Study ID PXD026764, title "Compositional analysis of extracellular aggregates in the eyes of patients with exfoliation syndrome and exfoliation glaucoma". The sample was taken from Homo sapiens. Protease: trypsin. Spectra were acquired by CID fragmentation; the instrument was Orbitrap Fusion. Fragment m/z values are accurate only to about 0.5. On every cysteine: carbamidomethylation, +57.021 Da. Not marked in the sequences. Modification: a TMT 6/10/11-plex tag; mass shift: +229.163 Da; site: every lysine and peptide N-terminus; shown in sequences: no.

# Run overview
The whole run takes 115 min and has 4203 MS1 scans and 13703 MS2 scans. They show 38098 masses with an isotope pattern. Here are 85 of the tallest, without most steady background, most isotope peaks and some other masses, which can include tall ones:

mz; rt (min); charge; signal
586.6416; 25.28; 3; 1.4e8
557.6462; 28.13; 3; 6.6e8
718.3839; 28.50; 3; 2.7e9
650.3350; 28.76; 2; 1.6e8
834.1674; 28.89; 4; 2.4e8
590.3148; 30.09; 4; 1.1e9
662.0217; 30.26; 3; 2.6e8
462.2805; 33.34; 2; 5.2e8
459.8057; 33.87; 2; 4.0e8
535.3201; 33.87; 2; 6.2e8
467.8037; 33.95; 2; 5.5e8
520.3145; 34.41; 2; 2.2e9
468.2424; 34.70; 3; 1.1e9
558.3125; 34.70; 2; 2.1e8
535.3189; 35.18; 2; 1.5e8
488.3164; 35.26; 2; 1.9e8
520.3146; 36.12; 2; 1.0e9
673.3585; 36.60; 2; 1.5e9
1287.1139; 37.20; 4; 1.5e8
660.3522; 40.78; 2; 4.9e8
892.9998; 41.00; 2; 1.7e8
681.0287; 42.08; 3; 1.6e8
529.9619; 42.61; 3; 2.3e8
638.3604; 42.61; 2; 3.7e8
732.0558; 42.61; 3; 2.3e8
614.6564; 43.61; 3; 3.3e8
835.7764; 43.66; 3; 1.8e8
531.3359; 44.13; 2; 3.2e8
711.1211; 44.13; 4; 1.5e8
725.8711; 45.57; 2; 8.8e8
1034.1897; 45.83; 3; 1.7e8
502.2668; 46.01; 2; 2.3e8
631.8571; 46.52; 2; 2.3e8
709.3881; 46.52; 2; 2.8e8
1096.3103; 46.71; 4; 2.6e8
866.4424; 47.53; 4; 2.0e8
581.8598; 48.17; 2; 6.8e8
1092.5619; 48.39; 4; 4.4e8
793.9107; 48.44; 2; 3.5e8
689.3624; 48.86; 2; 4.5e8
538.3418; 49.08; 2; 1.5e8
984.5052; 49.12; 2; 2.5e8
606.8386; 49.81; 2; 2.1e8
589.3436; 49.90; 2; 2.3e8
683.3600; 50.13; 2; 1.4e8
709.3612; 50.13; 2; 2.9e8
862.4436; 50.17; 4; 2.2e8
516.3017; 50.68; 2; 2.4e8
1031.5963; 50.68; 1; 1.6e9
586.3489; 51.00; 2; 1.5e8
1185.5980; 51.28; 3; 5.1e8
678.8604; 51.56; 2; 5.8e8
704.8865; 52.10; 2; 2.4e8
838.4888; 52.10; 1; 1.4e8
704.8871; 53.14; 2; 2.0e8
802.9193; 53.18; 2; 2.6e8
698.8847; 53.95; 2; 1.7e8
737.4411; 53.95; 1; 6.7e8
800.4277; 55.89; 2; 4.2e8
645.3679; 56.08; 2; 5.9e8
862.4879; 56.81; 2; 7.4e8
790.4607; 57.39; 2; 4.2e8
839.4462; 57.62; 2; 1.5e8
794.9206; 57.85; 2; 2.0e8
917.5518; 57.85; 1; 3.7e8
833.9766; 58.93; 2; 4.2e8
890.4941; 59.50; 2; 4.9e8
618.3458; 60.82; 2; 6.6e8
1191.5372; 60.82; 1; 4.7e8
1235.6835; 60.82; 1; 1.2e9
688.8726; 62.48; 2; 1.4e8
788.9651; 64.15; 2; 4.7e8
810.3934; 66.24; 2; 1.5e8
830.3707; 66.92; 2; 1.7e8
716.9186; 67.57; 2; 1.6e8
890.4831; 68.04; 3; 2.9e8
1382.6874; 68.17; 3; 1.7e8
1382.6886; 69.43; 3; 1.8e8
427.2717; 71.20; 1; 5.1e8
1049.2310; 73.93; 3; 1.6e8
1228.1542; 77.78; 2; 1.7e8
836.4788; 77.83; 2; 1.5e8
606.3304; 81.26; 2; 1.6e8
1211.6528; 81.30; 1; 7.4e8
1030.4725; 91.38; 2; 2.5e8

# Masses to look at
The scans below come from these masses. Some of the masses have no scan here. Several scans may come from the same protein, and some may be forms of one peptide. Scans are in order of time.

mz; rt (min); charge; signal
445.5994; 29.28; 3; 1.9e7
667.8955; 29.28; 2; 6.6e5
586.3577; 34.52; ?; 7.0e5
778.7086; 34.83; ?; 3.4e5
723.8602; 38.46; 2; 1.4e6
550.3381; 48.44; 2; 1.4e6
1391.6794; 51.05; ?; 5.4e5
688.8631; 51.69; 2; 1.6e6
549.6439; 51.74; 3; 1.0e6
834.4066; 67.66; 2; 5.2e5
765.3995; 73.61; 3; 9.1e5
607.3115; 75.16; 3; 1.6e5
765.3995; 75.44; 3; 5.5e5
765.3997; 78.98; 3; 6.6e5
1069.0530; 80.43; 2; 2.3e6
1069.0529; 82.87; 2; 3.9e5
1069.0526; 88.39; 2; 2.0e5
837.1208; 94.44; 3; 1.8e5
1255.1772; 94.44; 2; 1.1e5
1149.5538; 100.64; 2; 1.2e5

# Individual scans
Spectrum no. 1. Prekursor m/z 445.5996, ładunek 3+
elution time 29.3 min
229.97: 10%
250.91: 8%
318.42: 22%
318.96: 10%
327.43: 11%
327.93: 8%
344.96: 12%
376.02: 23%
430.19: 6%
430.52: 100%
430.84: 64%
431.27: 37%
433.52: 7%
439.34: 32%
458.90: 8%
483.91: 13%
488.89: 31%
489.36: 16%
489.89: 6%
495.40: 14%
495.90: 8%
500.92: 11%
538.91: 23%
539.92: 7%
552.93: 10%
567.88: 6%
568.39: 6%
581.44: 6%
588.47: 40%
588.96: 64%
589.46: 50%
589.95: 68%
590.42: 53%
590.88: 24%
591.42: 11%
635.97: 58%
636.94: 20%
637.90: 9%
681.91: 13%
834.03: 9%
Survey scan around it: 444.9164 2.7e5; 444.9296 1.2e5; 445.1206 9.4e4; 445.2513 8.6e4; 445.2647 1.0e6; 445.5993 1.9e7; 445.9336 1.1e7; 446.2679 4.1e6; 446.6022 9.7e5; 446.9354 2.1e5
Proposed peptide: DRPTPYK (probable)
Source protein: Out at first protein homolog (OAF, Q86UD1)
Annotation: y1 (376.02); y2 (538.91); y3 (635.97); y3++ (318.42); y5 (834.03); y6++ (495.40); b1 (344.96); b2 (500.92); b2++ (250.91); b2-NH3 (483.91); prec-H2O+++ (439.34); y2 iso1 (539.92); y3 iso1 (636.94)

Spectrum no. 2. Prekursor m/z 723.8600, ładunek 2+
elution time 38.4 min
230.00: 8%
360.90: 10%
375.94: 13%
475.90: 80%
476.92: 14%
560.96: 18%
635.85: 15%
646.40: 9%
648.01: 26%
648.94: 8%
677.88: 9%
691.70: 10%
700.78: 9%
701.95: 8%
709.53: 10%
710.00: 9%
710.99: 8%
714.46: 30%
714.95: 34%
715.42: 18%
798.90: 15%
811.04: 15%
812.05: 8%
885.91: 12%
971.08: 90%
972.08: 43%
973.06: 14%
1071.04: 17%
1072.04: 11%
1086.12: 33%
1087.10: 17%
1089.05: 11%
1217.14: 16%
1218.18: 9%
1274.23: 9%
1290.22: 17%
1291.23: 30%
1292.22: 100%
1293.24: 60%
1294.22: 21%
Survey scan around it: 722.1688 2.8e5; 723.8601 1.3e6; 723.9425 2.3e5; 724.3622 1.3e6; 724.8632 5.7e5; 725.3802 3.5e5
Proposed peptide: MDCYSGQK (secure)
Source protein: Latent-transforming growth factor beta-binding protein 2 (LTBP2, Q14767)
Annotation: y1 (375.94); y3 (560.96); y4 (648.01); y5 (811.04); y6 (971.08); y7 (1086.12); b1 (360.90); b2 (475.90); b3 (635.85); b4 (798.90); b5 (885.91); b7 (1071.04); prec-H2O++ (714.95); b2 iso1 (476.92); y4 iso1 (648.94); y5 iso1 (812.05); y6 iso1 (972.08); b7 iso1 (1072.04); y7 iso1 (1087.10)

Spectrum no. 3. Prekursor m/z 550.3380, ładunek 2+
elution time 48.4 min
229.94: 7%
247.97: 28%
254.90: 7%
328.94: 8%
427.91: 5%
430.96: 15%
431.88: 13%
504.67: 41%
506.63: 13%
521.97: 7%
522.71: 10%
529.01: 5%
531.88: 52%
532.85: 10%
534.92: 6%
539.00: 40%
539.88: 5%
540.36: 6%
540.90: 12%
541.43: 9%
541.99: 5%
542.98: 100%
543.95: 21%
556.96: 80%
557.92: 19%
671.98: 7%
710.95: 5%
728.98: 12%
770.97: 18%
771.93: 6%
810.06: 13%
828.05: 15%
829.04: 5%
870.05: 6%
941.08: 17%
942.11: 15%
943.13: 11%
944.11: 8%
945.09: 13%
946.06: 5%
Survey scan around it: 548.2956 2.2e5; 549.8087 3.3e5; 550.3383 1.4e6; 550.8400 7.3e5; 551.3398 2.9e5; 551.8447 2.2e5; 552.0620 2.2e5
Proposed peptide: VVDVSVPR (secure)
Source protein: Serpin A12 (SERPINA12, Q8IW75)
Annotation: y5 (556.96); y6 (671.98); y7 (770.97); b1 (328.94); b2 (427.91); b3 (542.98); b5 (728.98); b6 (828.05); y2-NH3 (254.90); b5-H2O (710.95); b6-H2O (810.06); prec-H2O++ (540.90); b3 iso1 (543.95); y5 iso1 (557.92); y7 iso1 (771.93); b6 iso1 (829.04)

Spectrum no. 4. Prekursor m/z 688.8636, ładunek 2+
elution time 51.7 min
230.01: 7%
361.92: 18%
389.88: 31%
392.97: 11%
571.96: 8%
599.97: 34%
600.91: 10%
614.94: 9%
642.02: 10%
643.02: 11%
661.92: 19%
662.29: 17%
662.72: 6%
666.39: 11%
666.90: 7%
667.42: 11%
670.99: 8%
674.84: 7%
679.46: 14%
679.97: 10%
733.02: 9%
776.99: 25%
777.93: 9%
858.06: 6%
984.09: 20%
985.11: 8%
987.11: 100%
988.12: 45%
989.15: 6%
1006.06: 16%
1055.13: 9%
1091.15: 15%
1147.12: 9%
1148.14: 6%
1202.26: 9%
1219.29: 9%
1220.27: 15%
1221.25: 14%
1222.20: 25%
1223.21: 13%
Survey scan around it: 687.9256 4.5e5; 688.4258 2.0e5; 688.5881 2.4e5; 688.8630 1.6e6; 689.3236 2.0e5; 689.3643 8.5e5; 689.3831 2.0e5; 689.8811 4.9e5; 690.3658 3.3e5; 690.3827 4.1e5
Proposed peptide: CPLPGTEAFR (probable)
Source protein: Latent-transforming growth factor beta-binding protein 2 (LTBP2, Q14767)
Annotation: y3 (392.97); y6 (679.97); y7 (776.99); y9 (987.11); b1 (389.88); b3 (599.97); b7 (984.09); b8 (1055.13); b9 (1202.26); y6-H2O (661.92); a1 (361.92); a3 (571.96); prec-H2O++ (679.46); b3 iso1 (600.91); y7 iso1 (777.93); b7 iso1 (985.11); y9 iso1 (988.12)

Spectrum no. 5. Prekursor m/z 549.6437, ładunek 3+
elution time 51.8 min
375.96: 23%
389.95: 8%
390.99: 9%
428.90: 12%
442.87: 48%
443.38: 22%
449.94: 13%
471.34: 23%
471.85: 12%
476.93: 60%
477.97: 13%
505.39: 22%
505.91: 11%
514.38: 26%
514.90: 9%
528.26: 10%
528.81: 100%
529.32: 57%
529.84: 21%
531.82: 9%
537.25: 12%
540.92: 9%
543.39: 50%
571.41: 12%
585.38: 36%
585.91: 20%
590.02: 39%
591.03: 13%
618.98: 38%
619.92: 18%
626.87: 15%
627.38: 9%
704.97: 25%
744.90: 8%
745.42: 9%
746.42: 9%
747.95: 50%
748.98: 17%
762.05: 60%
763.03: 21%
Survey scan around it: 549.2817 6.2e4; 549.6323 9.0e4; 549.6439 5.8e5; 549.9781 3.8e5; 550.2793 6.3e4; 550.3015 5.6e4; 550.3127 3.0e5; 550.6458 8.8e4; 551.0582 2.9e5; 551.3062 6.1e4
Proposed peptide: IFEEHGDLTK (secure)
Source protein: Serpin A12 (SERPINA12, Q8IW75)
Annotation: y1 (375.96); y2 (476.93); y3 (590.02); y4 (704.97); y5 (762.05); y6++ (449.94); y7++ (514.38); b3 (618.98); b4 (747.95); b5++ (442.87); b6++ (471.34); b7++ (528.81); b8++ (585.38); prec-H2O+++ (543.39); y2 iso1 (477.97); b3 iso1 (619.92); b4 iso1 (748.98); y5 iso1 (763.03)

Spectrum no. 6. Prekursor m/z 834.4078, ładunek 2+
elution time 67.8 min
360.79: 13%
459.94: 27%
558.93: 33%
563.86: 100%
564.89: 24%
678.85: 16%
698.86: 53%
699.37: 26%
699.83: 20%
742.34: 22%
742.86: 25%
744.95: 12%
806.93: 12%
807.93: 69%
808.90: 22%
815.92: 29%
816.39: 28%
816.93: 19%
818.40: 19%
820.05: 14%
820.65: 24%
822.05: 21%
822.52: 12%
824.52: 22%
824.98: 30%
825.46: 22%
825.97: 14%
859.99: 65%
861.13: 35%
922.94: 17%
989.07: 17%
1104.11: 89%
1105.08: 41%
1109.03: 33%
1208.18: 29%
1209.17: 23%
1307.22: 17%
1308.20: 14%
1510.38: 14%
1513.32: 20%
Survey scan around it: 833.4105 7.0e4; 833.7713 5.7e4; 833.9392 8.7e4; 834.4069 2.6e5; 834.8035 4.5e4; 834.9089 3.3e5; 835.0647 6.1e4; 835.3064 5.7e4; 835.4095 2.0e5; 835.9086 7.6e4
Proposed peptide: MVVWDEDGFQGR (secure)
Source protein: Beta-crystallin A4 (CRYBA4, P53673)
Annotation: y5 (563.86); y6 (678.85); y7 (807.93); y8 (922.94); y9 (1109.03); y10 (1208.18); y11 (1307.22); b1 (360.79); b2 (459.94); b3 (558.93); b4 (744.95); b5 (859.99); b6 (989.07); b7 (1104.11); prec-H2O++ (824.98); y5 iso1 (564.89); y7 iso1 (808.90); b5 iso1 (861.13); b7 iso1 (1105.08); y10 iso1 (1209.17)

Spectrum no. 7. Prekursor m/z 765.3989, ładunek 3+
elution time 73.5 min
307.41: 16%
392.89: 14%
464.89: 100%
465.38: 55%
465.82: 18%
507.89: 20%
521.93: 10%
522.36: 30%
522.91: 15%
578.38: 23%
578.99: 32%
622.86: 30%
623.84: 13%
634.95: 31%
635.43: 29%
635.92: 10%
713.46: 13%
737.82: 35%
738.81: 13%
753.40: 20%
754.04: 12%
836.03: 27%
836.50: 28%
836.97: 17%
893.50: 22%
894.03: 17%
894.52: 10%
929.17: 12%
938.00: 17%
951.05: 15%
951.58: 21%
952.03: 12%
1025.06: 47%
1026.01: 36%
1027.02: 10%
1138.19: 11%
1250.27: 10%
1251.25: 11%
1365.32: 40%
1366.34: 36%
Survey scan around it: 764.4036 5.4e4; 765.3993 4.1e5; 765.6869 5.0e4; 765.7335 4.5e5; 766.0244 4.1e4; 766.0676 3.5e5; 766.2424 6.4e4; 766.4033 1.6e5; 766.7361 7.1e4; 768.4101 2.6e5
Proposed peptide: RIDLSN[Deamidated]NLISSIDN[Deamidated]DAFR (favoured); or RIDLSNN[Deamidated]LISSIDN[Deamidated]DAFR (outside chance)
The site of the modification is ambiguous.
Source protein: Opticin (OPTC, Q9UBM4)
Annotation, assuming the first: y3 (392.89); y4 (507.89); y5 (622.86); y6 (737.82); y8 (938.00); y9 (1025.06); y10 (1138.19); y11 (1251.25); y12 (1365.32); b3++ (307.41); b6 (929.17); b6++ (464.89); b7++ (522.36); b8++ (578.99); b9++ (634.95); b13++ (836.50); b14++ (893.50); b15++ (951.58); y5 iso1 (623.84); y6 iso1 (738.81); y9 iso1 (1026.01); y12 iso1 (1366.34)

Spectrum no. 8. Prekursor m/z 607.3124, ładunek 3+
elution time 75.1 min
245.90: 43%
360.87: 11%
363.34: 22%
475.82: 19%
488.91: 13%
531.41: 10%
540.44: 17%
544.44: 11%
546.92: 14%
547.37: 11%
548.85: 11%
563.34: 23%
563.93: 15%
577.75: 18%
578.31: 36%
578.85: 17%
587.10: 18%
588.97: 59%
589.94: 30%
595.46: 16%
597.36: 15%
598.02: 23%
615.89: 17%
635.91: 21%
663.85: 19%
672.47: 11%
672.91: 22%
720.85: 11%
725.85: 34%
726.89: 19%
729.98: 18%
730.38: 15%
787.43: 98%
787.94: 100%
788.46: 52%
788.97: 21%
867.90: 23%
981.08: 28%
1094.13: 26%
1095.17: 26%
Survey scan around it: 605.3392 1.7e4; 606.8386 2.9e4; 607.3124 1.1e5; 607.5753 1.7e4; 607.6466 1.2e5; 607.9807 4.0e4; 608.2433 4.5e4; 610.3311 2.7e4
Proposed peptide: FGDDGFLIHLDN[Deamidated]AR (secure)
Source protein: Pseudokinase FAM20A (FAM20A, Q96MK3)
Annotation: y2 (245.90); y3 (360.87); y4 (475.82); y5 (588.97); y6++ (363.34); b3 (548.85); b5 (720.85); b6 (867.90); b7 (981.08); b8 (1094.13); b8++ (547.37); b9++ (615.89); b10++ (672.91); b11++ (729.98); b12++ (787.94); y11++ or a4 (635.91); y5 iso1 (589.94)

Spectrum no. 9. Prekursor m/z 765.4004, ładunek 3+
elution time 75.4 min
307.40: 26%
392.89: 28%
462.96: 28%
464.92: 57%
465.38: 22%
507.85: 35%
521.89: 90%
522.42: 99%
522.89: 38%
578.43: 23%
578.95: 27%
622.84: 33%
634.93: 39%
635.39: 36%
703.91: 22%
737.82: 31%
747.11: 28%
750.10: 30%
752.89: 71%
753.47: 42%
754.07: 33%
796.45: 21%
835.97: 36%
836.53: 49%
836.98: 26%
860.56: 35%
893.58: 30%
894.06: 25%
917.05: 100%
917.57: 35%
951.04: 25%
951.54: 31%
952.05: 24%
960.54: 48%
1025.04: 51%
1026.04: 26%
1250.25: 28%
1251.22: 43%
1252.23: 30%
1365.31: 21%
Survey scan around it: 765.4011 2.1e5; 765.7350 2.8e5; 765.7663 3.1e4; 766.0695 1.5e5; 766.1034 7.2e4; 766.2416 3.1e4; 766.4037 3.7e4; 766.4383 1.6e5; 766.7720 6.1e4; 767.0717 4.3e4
Proposed peptide: RIDLSNN[Deamidated]LISSIDN[Deamidated]DAFR (uncertain); or RIDLSN[Deamidated]NLISSIDN[Deamidated]DAFR (outside chance)
The site of the modification is ambiguous.
Source protein: Opticin (OPTC, Q9UBM4)
Annotation, assuming the first: y3 (392.89); y4 (507.85); y5 (622.84); y6 (737.82); y9 (1025.04); y11 (1251.22); b3++ (307.40); b6++ (464.92); b7++ (522.42); b8++ (578.95); b9++ (634.93); b13++ (836.53); b14++ (893.58); b15++ (951.54); y9 iso1 (1026.04); y11 iso1 (1252.23)

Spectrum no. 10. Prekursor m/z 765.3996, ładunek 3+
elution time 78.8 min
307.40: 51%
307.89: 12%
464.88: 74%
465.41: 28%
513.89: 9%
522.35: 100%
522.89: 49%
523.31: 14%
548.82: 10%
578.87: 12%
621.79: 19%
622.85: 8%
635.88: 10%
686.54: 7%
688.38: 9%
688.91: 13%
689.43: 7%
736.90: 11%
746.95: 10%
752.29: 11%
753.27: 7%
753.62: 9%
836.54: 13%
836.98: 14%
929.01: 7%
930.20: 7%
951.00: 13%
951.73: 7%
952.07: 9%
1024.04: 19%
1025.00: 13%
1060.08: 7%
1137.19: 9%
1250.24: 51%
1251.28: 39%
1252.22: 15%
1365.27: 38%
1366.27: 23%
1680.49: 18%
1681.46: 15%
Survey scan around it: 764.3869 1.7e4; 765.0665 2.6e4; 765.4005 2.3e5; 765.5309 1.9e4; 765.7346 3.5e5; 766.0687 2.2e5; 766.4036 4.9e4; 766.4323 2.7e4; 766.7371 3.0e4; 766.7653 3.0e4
Proposed peptide: RIDLSN[Deamidated]N[Deamidated]LISSIDNDAFR (uncertain); or RIDLSNN[Deamidated]LISSIDN[Deamidated]DAFR (outside chance)
The site of the modification is ambiguous.
Source protein: Opticin (OPTC, Q9UBM4), if the peptide is right
Annotation, assuming the first: y6 (736.90); y9 (1024.04); y10 (1137.19); y11 (1250.24); y12 (1365.27); y15 (1680.49); b3++ (307.40); b6++ (464.88); b7++ (522.35); b8++ (578.87); b9++ (635.88); b13++ (836.98); b15++ (951.00); b17++ (1060.08); y9 iso1 (1025.00); y11 iso1 (1251.28); y12 iso1 (1366.27); y15 iso1 (1681.46)

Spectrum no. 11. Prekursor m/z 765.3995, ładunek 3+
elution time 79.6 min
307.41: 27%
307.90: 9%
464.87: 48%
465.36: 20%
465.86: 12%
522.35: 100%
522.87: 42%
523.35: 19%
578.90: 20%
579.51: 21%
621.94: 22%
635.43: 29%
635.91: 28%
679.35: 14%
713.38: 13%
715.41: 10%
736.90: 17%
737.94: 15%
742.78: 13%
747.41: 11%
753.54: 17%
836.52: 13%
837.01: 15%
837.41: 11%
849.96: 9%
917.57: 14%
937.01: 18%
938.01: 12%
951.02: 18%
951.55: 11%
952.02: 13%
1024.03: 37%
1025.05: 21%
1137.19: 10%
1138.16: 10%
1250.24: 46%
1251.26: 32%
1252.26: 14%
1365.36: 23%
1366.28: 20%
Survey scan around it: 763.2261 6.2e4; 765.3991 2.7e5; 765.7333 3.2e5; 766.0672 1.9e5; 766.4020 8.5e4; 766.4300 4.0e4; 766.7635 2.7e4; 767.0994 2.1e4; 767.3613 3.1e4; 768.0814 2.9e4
Proposed peptide: RIDLSN[Deamidated]N[Deamidated]LISSIDNDAFR (probable)
Source protein: Opticin (OPTC, Q9UBM4)
Annotation: y5 (621.94); y6 (736.90); y7 (849.96); y8 (937.01); y9 (1024.03); y10 (1137.19); y11 (1250.24); y12 (1365.36); b3++ (307.41); b6++ (464.87); b7++ (522.35); b8++ (579.51); b9++ (635.43); b10++ (679.35); b13++ (837.01); b15++ (951.02); y8 iso1 (938.01); y9 iso1 (1025.05); y11 iso1 (1251.26); y12 iso1 (1366.28)

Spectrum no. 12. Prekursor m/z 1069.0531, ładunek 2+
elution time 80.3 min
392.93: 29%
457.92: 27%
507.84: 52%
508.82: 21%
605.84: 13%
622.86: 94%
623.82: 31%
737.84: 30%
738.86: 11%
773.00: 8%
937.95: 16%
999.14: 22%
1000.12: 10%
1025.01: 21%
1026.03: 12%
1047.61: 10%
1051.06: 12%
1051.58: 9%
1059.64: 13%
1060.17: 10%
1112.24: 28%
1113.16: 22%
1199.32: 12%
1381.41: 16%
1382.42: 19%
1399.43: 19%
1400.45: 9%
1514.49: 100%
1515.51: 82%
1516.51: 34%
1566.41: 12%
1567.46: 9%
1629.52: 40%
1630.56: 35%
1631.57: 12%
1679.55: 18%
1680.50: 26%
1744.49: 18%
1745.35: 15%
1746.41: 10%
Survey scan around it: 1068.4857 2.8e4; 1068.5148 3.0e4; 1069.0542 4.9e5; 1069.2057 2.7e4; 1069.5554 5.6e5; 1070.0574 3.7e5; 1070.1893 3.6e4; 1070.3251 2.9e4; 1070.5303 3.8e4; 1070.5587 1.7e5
Proposed peptide: IDLSNNLISSIDN[Deamidated]DAFR (probable)
Source protein: Opticin (OPTC, Q9UBM4)
Annotation: y3 (392.93); y4 (507.84); y5 (622.86); y6 (737.84); y8 (937.95); y9 (1025.01); y14 (1566.41); y15 (1679.55); b2 (457.92); b7 (999.14); b8 (1112.24); b9 (1199.32); b11 (1399.43); b12 (1514.49); b13 (1629.52); b14 (1744.49); y5-NH3 (605.84); b11-H2O (1381.41); b11-NH3 (1382.42); prec-H2O++ (1059.64); y4 iso1 (508.82); y5 iso1 (623.82); y6 iso1 (738.86); b7 iso1 (1000.12); y9 iso1 (1026.03); b8 iso1 (1113.16); b11 iso1 (1400.45); b12 iso1 (1515.51); y14 iso1 (1567.46); b13 iso1 (1630.56); b14 iso1 (1745.35)

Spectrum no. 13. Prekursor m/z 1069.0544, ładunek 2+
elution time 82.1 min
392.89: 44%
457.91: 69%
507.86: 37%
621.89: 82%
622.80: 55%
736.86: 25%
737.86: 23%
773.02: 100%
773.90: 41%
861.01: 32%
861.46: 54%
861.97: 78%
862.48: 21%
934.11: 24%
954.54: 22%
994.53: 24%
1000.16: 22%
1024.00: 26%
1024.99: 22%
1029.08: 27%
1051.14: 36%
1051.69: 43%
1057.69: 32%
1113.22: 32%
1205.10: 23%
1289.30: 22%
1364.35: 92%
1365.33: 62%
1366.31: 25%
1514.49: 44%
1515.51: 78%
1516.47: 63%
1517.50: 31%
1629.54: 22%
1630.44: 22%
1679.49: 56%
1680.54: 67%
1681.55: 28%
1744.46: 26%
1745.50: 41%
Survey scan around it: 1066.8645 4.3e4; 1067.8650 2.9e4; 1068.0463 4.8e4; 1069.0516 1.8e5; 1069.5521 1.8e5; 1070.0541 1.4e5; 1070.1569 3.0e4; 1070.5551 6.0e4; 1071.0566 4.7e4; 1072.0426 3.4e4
Same precursor as scan 12, but 2 min later. A modification may sit on another residue here, which would move the fragments between the two sites. The peaks in common include scan 12's b2, b13, b14, y3, y4 and y15.
Proposed peptide: IDLSN[Deamidated]NLISSIDNDAFR (probable)
Source protein: Opticin (OPTC, Q9UBM4)
Annotation: y3 (392.89); y4 (507.86); y5 (621.89); y6 (736.86); y9 (1024.00); y12 (1364.35); y15 (1679.49); b2 (457.91); b5 (773.02); b7 (1000.16); b8 (1113.22); b12 (1515.51); b13 (1629.54); b14 (1744.46); b5 iso1 (773.90); y12 iso1 (1365.33); b12 iso1 (1516.47); b13 iso1 (1630.44); y15 iso1 (1680.54)

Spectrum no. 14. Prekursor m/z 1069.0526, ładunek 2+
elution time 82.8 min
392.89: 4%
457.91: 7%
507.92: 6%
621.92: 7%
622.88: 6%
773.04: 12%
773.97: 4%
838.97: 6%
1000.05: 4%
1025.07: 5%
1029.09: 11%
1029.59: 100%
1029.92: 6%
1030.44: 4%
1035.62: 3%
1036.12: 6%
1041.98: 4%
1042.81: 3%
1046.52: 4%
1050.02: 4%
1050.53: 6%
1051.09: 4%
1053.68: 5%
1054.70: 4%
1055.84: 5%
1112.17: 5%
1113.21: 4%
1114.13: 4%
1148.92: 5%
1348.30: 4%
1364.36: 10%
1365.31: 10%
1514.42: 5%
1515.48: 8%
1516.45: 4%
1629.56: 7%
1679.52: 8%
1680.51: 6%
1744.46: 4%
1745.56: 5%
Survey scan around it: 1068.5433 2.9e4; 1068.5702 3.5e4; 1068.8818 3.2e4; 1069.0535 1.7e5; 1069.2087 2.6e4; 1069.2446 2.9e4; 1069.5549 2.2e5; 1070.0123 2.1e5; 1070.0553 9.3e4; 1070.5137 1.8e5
Proposed peptide: IDLSNNLISSIDN[Deamidated]DAFR (uncertain); or IDLSN[Deamidated]NLISSIDNDAFR (outside chance)
The site of the modification is ambiguous.
Source protein: Opticin (OPTC, Q9UBM4), if the peptide is right
Annotation, assuming the first: y3 (392.89); y4 (507.92); y9 (1025.07); y12 (1365.31); y15 (1679.52); b2 (457.91); b8 (1112.17); b12 (1514.42); b13 (1629.56); b14 (1744.46); y12-NH3 (1348.30); b8 iso1 (1113.21); y15 iso1 (1680.51)

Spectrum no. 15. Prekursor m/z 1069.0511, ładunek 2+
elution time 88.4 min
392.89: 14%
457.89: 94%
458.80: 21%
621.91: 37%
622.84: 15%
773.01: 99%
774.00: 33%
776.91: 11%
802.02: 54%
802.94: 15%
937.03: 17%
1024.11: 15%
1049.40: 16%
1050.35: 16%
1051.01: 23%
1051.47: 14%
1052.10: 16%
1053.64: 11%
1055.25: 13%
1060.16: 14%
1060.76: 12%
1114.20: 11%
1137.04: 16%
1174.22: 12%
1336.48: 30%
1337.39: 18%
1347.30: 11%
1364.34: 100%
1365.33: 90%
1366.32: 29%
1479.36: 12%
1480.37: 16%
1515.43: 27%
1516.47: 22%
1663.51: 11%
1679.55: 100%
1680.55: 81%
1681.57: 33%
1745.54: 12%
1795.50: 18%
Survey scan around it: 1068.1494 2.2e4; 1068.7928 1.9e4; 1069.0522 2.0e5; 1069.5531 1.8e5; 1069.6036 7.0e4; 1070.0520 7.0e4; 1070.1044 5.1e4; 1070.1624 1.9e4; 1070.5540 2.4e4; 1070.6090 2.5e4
Proposed peptide: IDLSN[Deamidated]NLISSIDNDAFR (outside chance)
Source protein: Opticin (OPTC, Q9UBM4), if the peptide is right
Annotation: y3 (392.89); y5 (621.91); y8 (937.03); y9 (1024.11); y12 (1364.34); y13 (1479.36); y15 (1679.55); b2 (457.89); b5 (773.01); b12 (1515.43); y12-NH3 (1347.30); b2 iso1 (458.80); y5 iso1 (622.84); b5 iso1 (774.00); y12 iso1 (1365.33); b12 iso1 (1516.47); y15 iso1 (1680.55)

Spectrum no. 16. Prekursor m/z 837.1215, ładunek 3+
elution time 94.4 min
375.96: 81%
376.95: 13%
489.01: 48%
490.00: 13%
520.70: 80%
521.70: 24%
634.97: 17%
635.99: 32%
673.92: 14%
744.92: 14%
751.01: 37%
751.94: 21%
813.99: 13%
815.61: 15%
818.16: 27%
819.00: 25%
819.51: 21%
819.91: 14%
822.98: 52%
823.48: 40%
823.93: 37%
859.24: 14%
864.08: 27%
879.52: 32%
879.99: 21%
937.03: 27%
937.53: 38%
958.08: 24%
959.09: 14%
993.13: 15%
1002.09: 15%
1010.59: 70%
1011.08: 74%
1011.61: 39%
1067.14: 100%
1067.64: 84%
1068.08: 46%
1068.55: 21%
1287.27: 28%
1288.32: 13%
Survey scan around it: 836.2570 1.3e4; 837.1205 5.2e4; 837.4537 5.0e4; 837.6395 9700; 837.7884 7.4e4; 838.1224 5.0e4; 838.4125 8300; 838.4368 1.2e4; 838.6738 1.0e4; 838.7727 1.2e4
Proposed peptide: SDLEANVDTLTQEIDFLK (secure)
Source protein: Keratin, type II cuticular Hb4 (KRT84, Q9NSB2) (or a close relative), a common contaminant
Annotation: y1 (375.96); y2 (489.01); y3 (635.99); y4 (751.01); y5 (864.08); y6 (993.13); b4 (673.92); b5 (744.92); b6 (859.24); b7 (958.08); b10 (1287.27); b13++ (822.98); b14++ (879.52); b15++ (937.53); b16++ (1011.08); b17++ (1067.14); b10-H2O++ (634.97); b13-H2O++ (813.99); y1 iso1 (376.95); y2 iso1 (490.00); y4 iso1 (751.94); b7 iso1 (959.09); b10 iso1 (1288.32)

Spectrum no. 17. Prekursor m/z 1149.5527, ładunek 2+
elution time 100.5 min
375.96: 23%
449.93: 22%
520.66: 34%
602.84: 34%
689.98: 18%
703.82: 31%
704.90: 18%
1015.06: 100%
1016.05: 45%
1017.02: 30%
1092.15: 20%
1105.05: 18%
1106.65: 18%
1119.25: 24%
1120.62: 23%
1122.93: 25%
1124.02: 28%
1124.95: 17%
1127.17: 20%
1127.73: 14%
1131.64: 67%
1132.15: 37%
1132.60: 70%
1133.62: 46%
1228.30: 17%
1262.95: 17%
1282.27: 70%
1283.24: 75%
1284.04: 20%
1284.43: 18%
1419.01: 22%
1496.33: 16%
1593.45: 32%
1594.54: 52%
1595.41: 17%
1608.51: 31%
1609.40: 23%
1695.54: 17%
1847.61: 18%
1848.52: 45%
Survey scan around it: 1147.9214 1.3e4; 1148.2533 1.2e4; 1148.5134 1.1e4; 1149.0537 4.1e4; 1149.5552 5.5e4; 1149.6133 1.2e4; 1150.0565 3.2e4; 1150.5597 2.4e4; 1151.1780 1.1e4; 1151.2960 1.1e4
Proposed peptide: QEESRSSSSSSAVCQGARR (outside chance); or DEETPVDFFYFIDFQR with an M+1 precursor (outside chance)
More than one peptide fits the precursor and some of the fragments.
Annotation, assuming the first: b8 (1120.62)

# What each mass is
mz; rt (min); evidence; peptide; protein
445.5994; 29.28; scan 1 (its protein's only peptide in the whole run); DRPTPYK; OAF (rests on one peptide)
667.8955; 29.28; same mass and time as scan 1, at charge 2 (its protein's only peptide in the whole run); DRPTPYK; OAF (rests on one peptide)
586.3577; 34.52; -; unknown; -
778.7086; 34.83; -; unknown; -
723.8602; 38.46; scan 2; MDCYSGQK; LTBP2
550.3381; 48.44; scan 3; VVDVSVPR; SERPINA12
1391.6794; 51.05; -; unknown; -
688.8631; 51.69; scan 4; CPLPGTEAFR; LTBP2
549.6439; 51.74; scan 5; IFEEHGDLTK; SERPINA12
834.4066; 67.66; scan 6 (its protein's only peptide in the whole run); MVVWDEDGFQGR; CRYBA4 (rests on one peptide)
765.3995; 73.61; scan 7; RIDLSN[Deamidated]NLISSIDN[Deamidated]DAFR (site uncertain); OPTC
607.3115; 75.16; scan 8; FGDDGFLIHLDN[Deamidated]AR; FAM20A
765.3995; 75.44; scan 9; RIDLSNN[Deamidated]LISSIDN[Deamidated]DAFR (site uncertain); OPTC
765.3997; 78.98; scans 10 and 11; RIDLSN[Deamidated]N[Deamidated]LISSIDNDAFR; OPTC
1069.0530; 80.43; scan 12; IDLSNNLISSIDN[Deamidated]DAFR; OPTC
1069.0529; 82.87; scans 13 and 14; IDLSN[Deamidated]NLISSIDNDAFR; OPTC
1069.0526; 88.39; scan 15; IDLSN[Deamidated]NLISSIDNDAFR (only a guess); OPTC, if the peptide is right
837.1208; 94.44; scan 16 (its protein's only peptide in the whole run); SDLEANVDTLTQEIDFLK; KRT84 (or a close relative), a contaminant (rests on one peptide)
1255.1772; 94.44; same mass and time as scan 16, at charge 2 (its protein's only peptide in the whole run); SDLEANVDTLTQEIDFLK; KRT84 (or a close relative), a contaminant (rests on one peptide)
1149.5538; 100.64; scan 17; QEESRSSSSSSAVCQGARR (only a guess); -

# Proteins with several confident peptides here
- Scans 2 and 4: 2 peptides of Latent-transforming growth factor beta-binding protein 2 (LTBP2, Q14767). These scans cover residues 712-721 and 1411-1418 of its 1821 residues.
- Scans 3 and 5: 2 peptides of Serpin A12 (SERPINA12, Q8IW75). These scans cover residues 303-310 and 331-340 of its 414 residues.
- Scans 7, 9, 11, 12 and 13: 2 peptides of Opticin (OPTC, Q9UBM4). These scans cover residues 181-198 of its 332 residues. Scans 10, 14 and 15 may belong here too.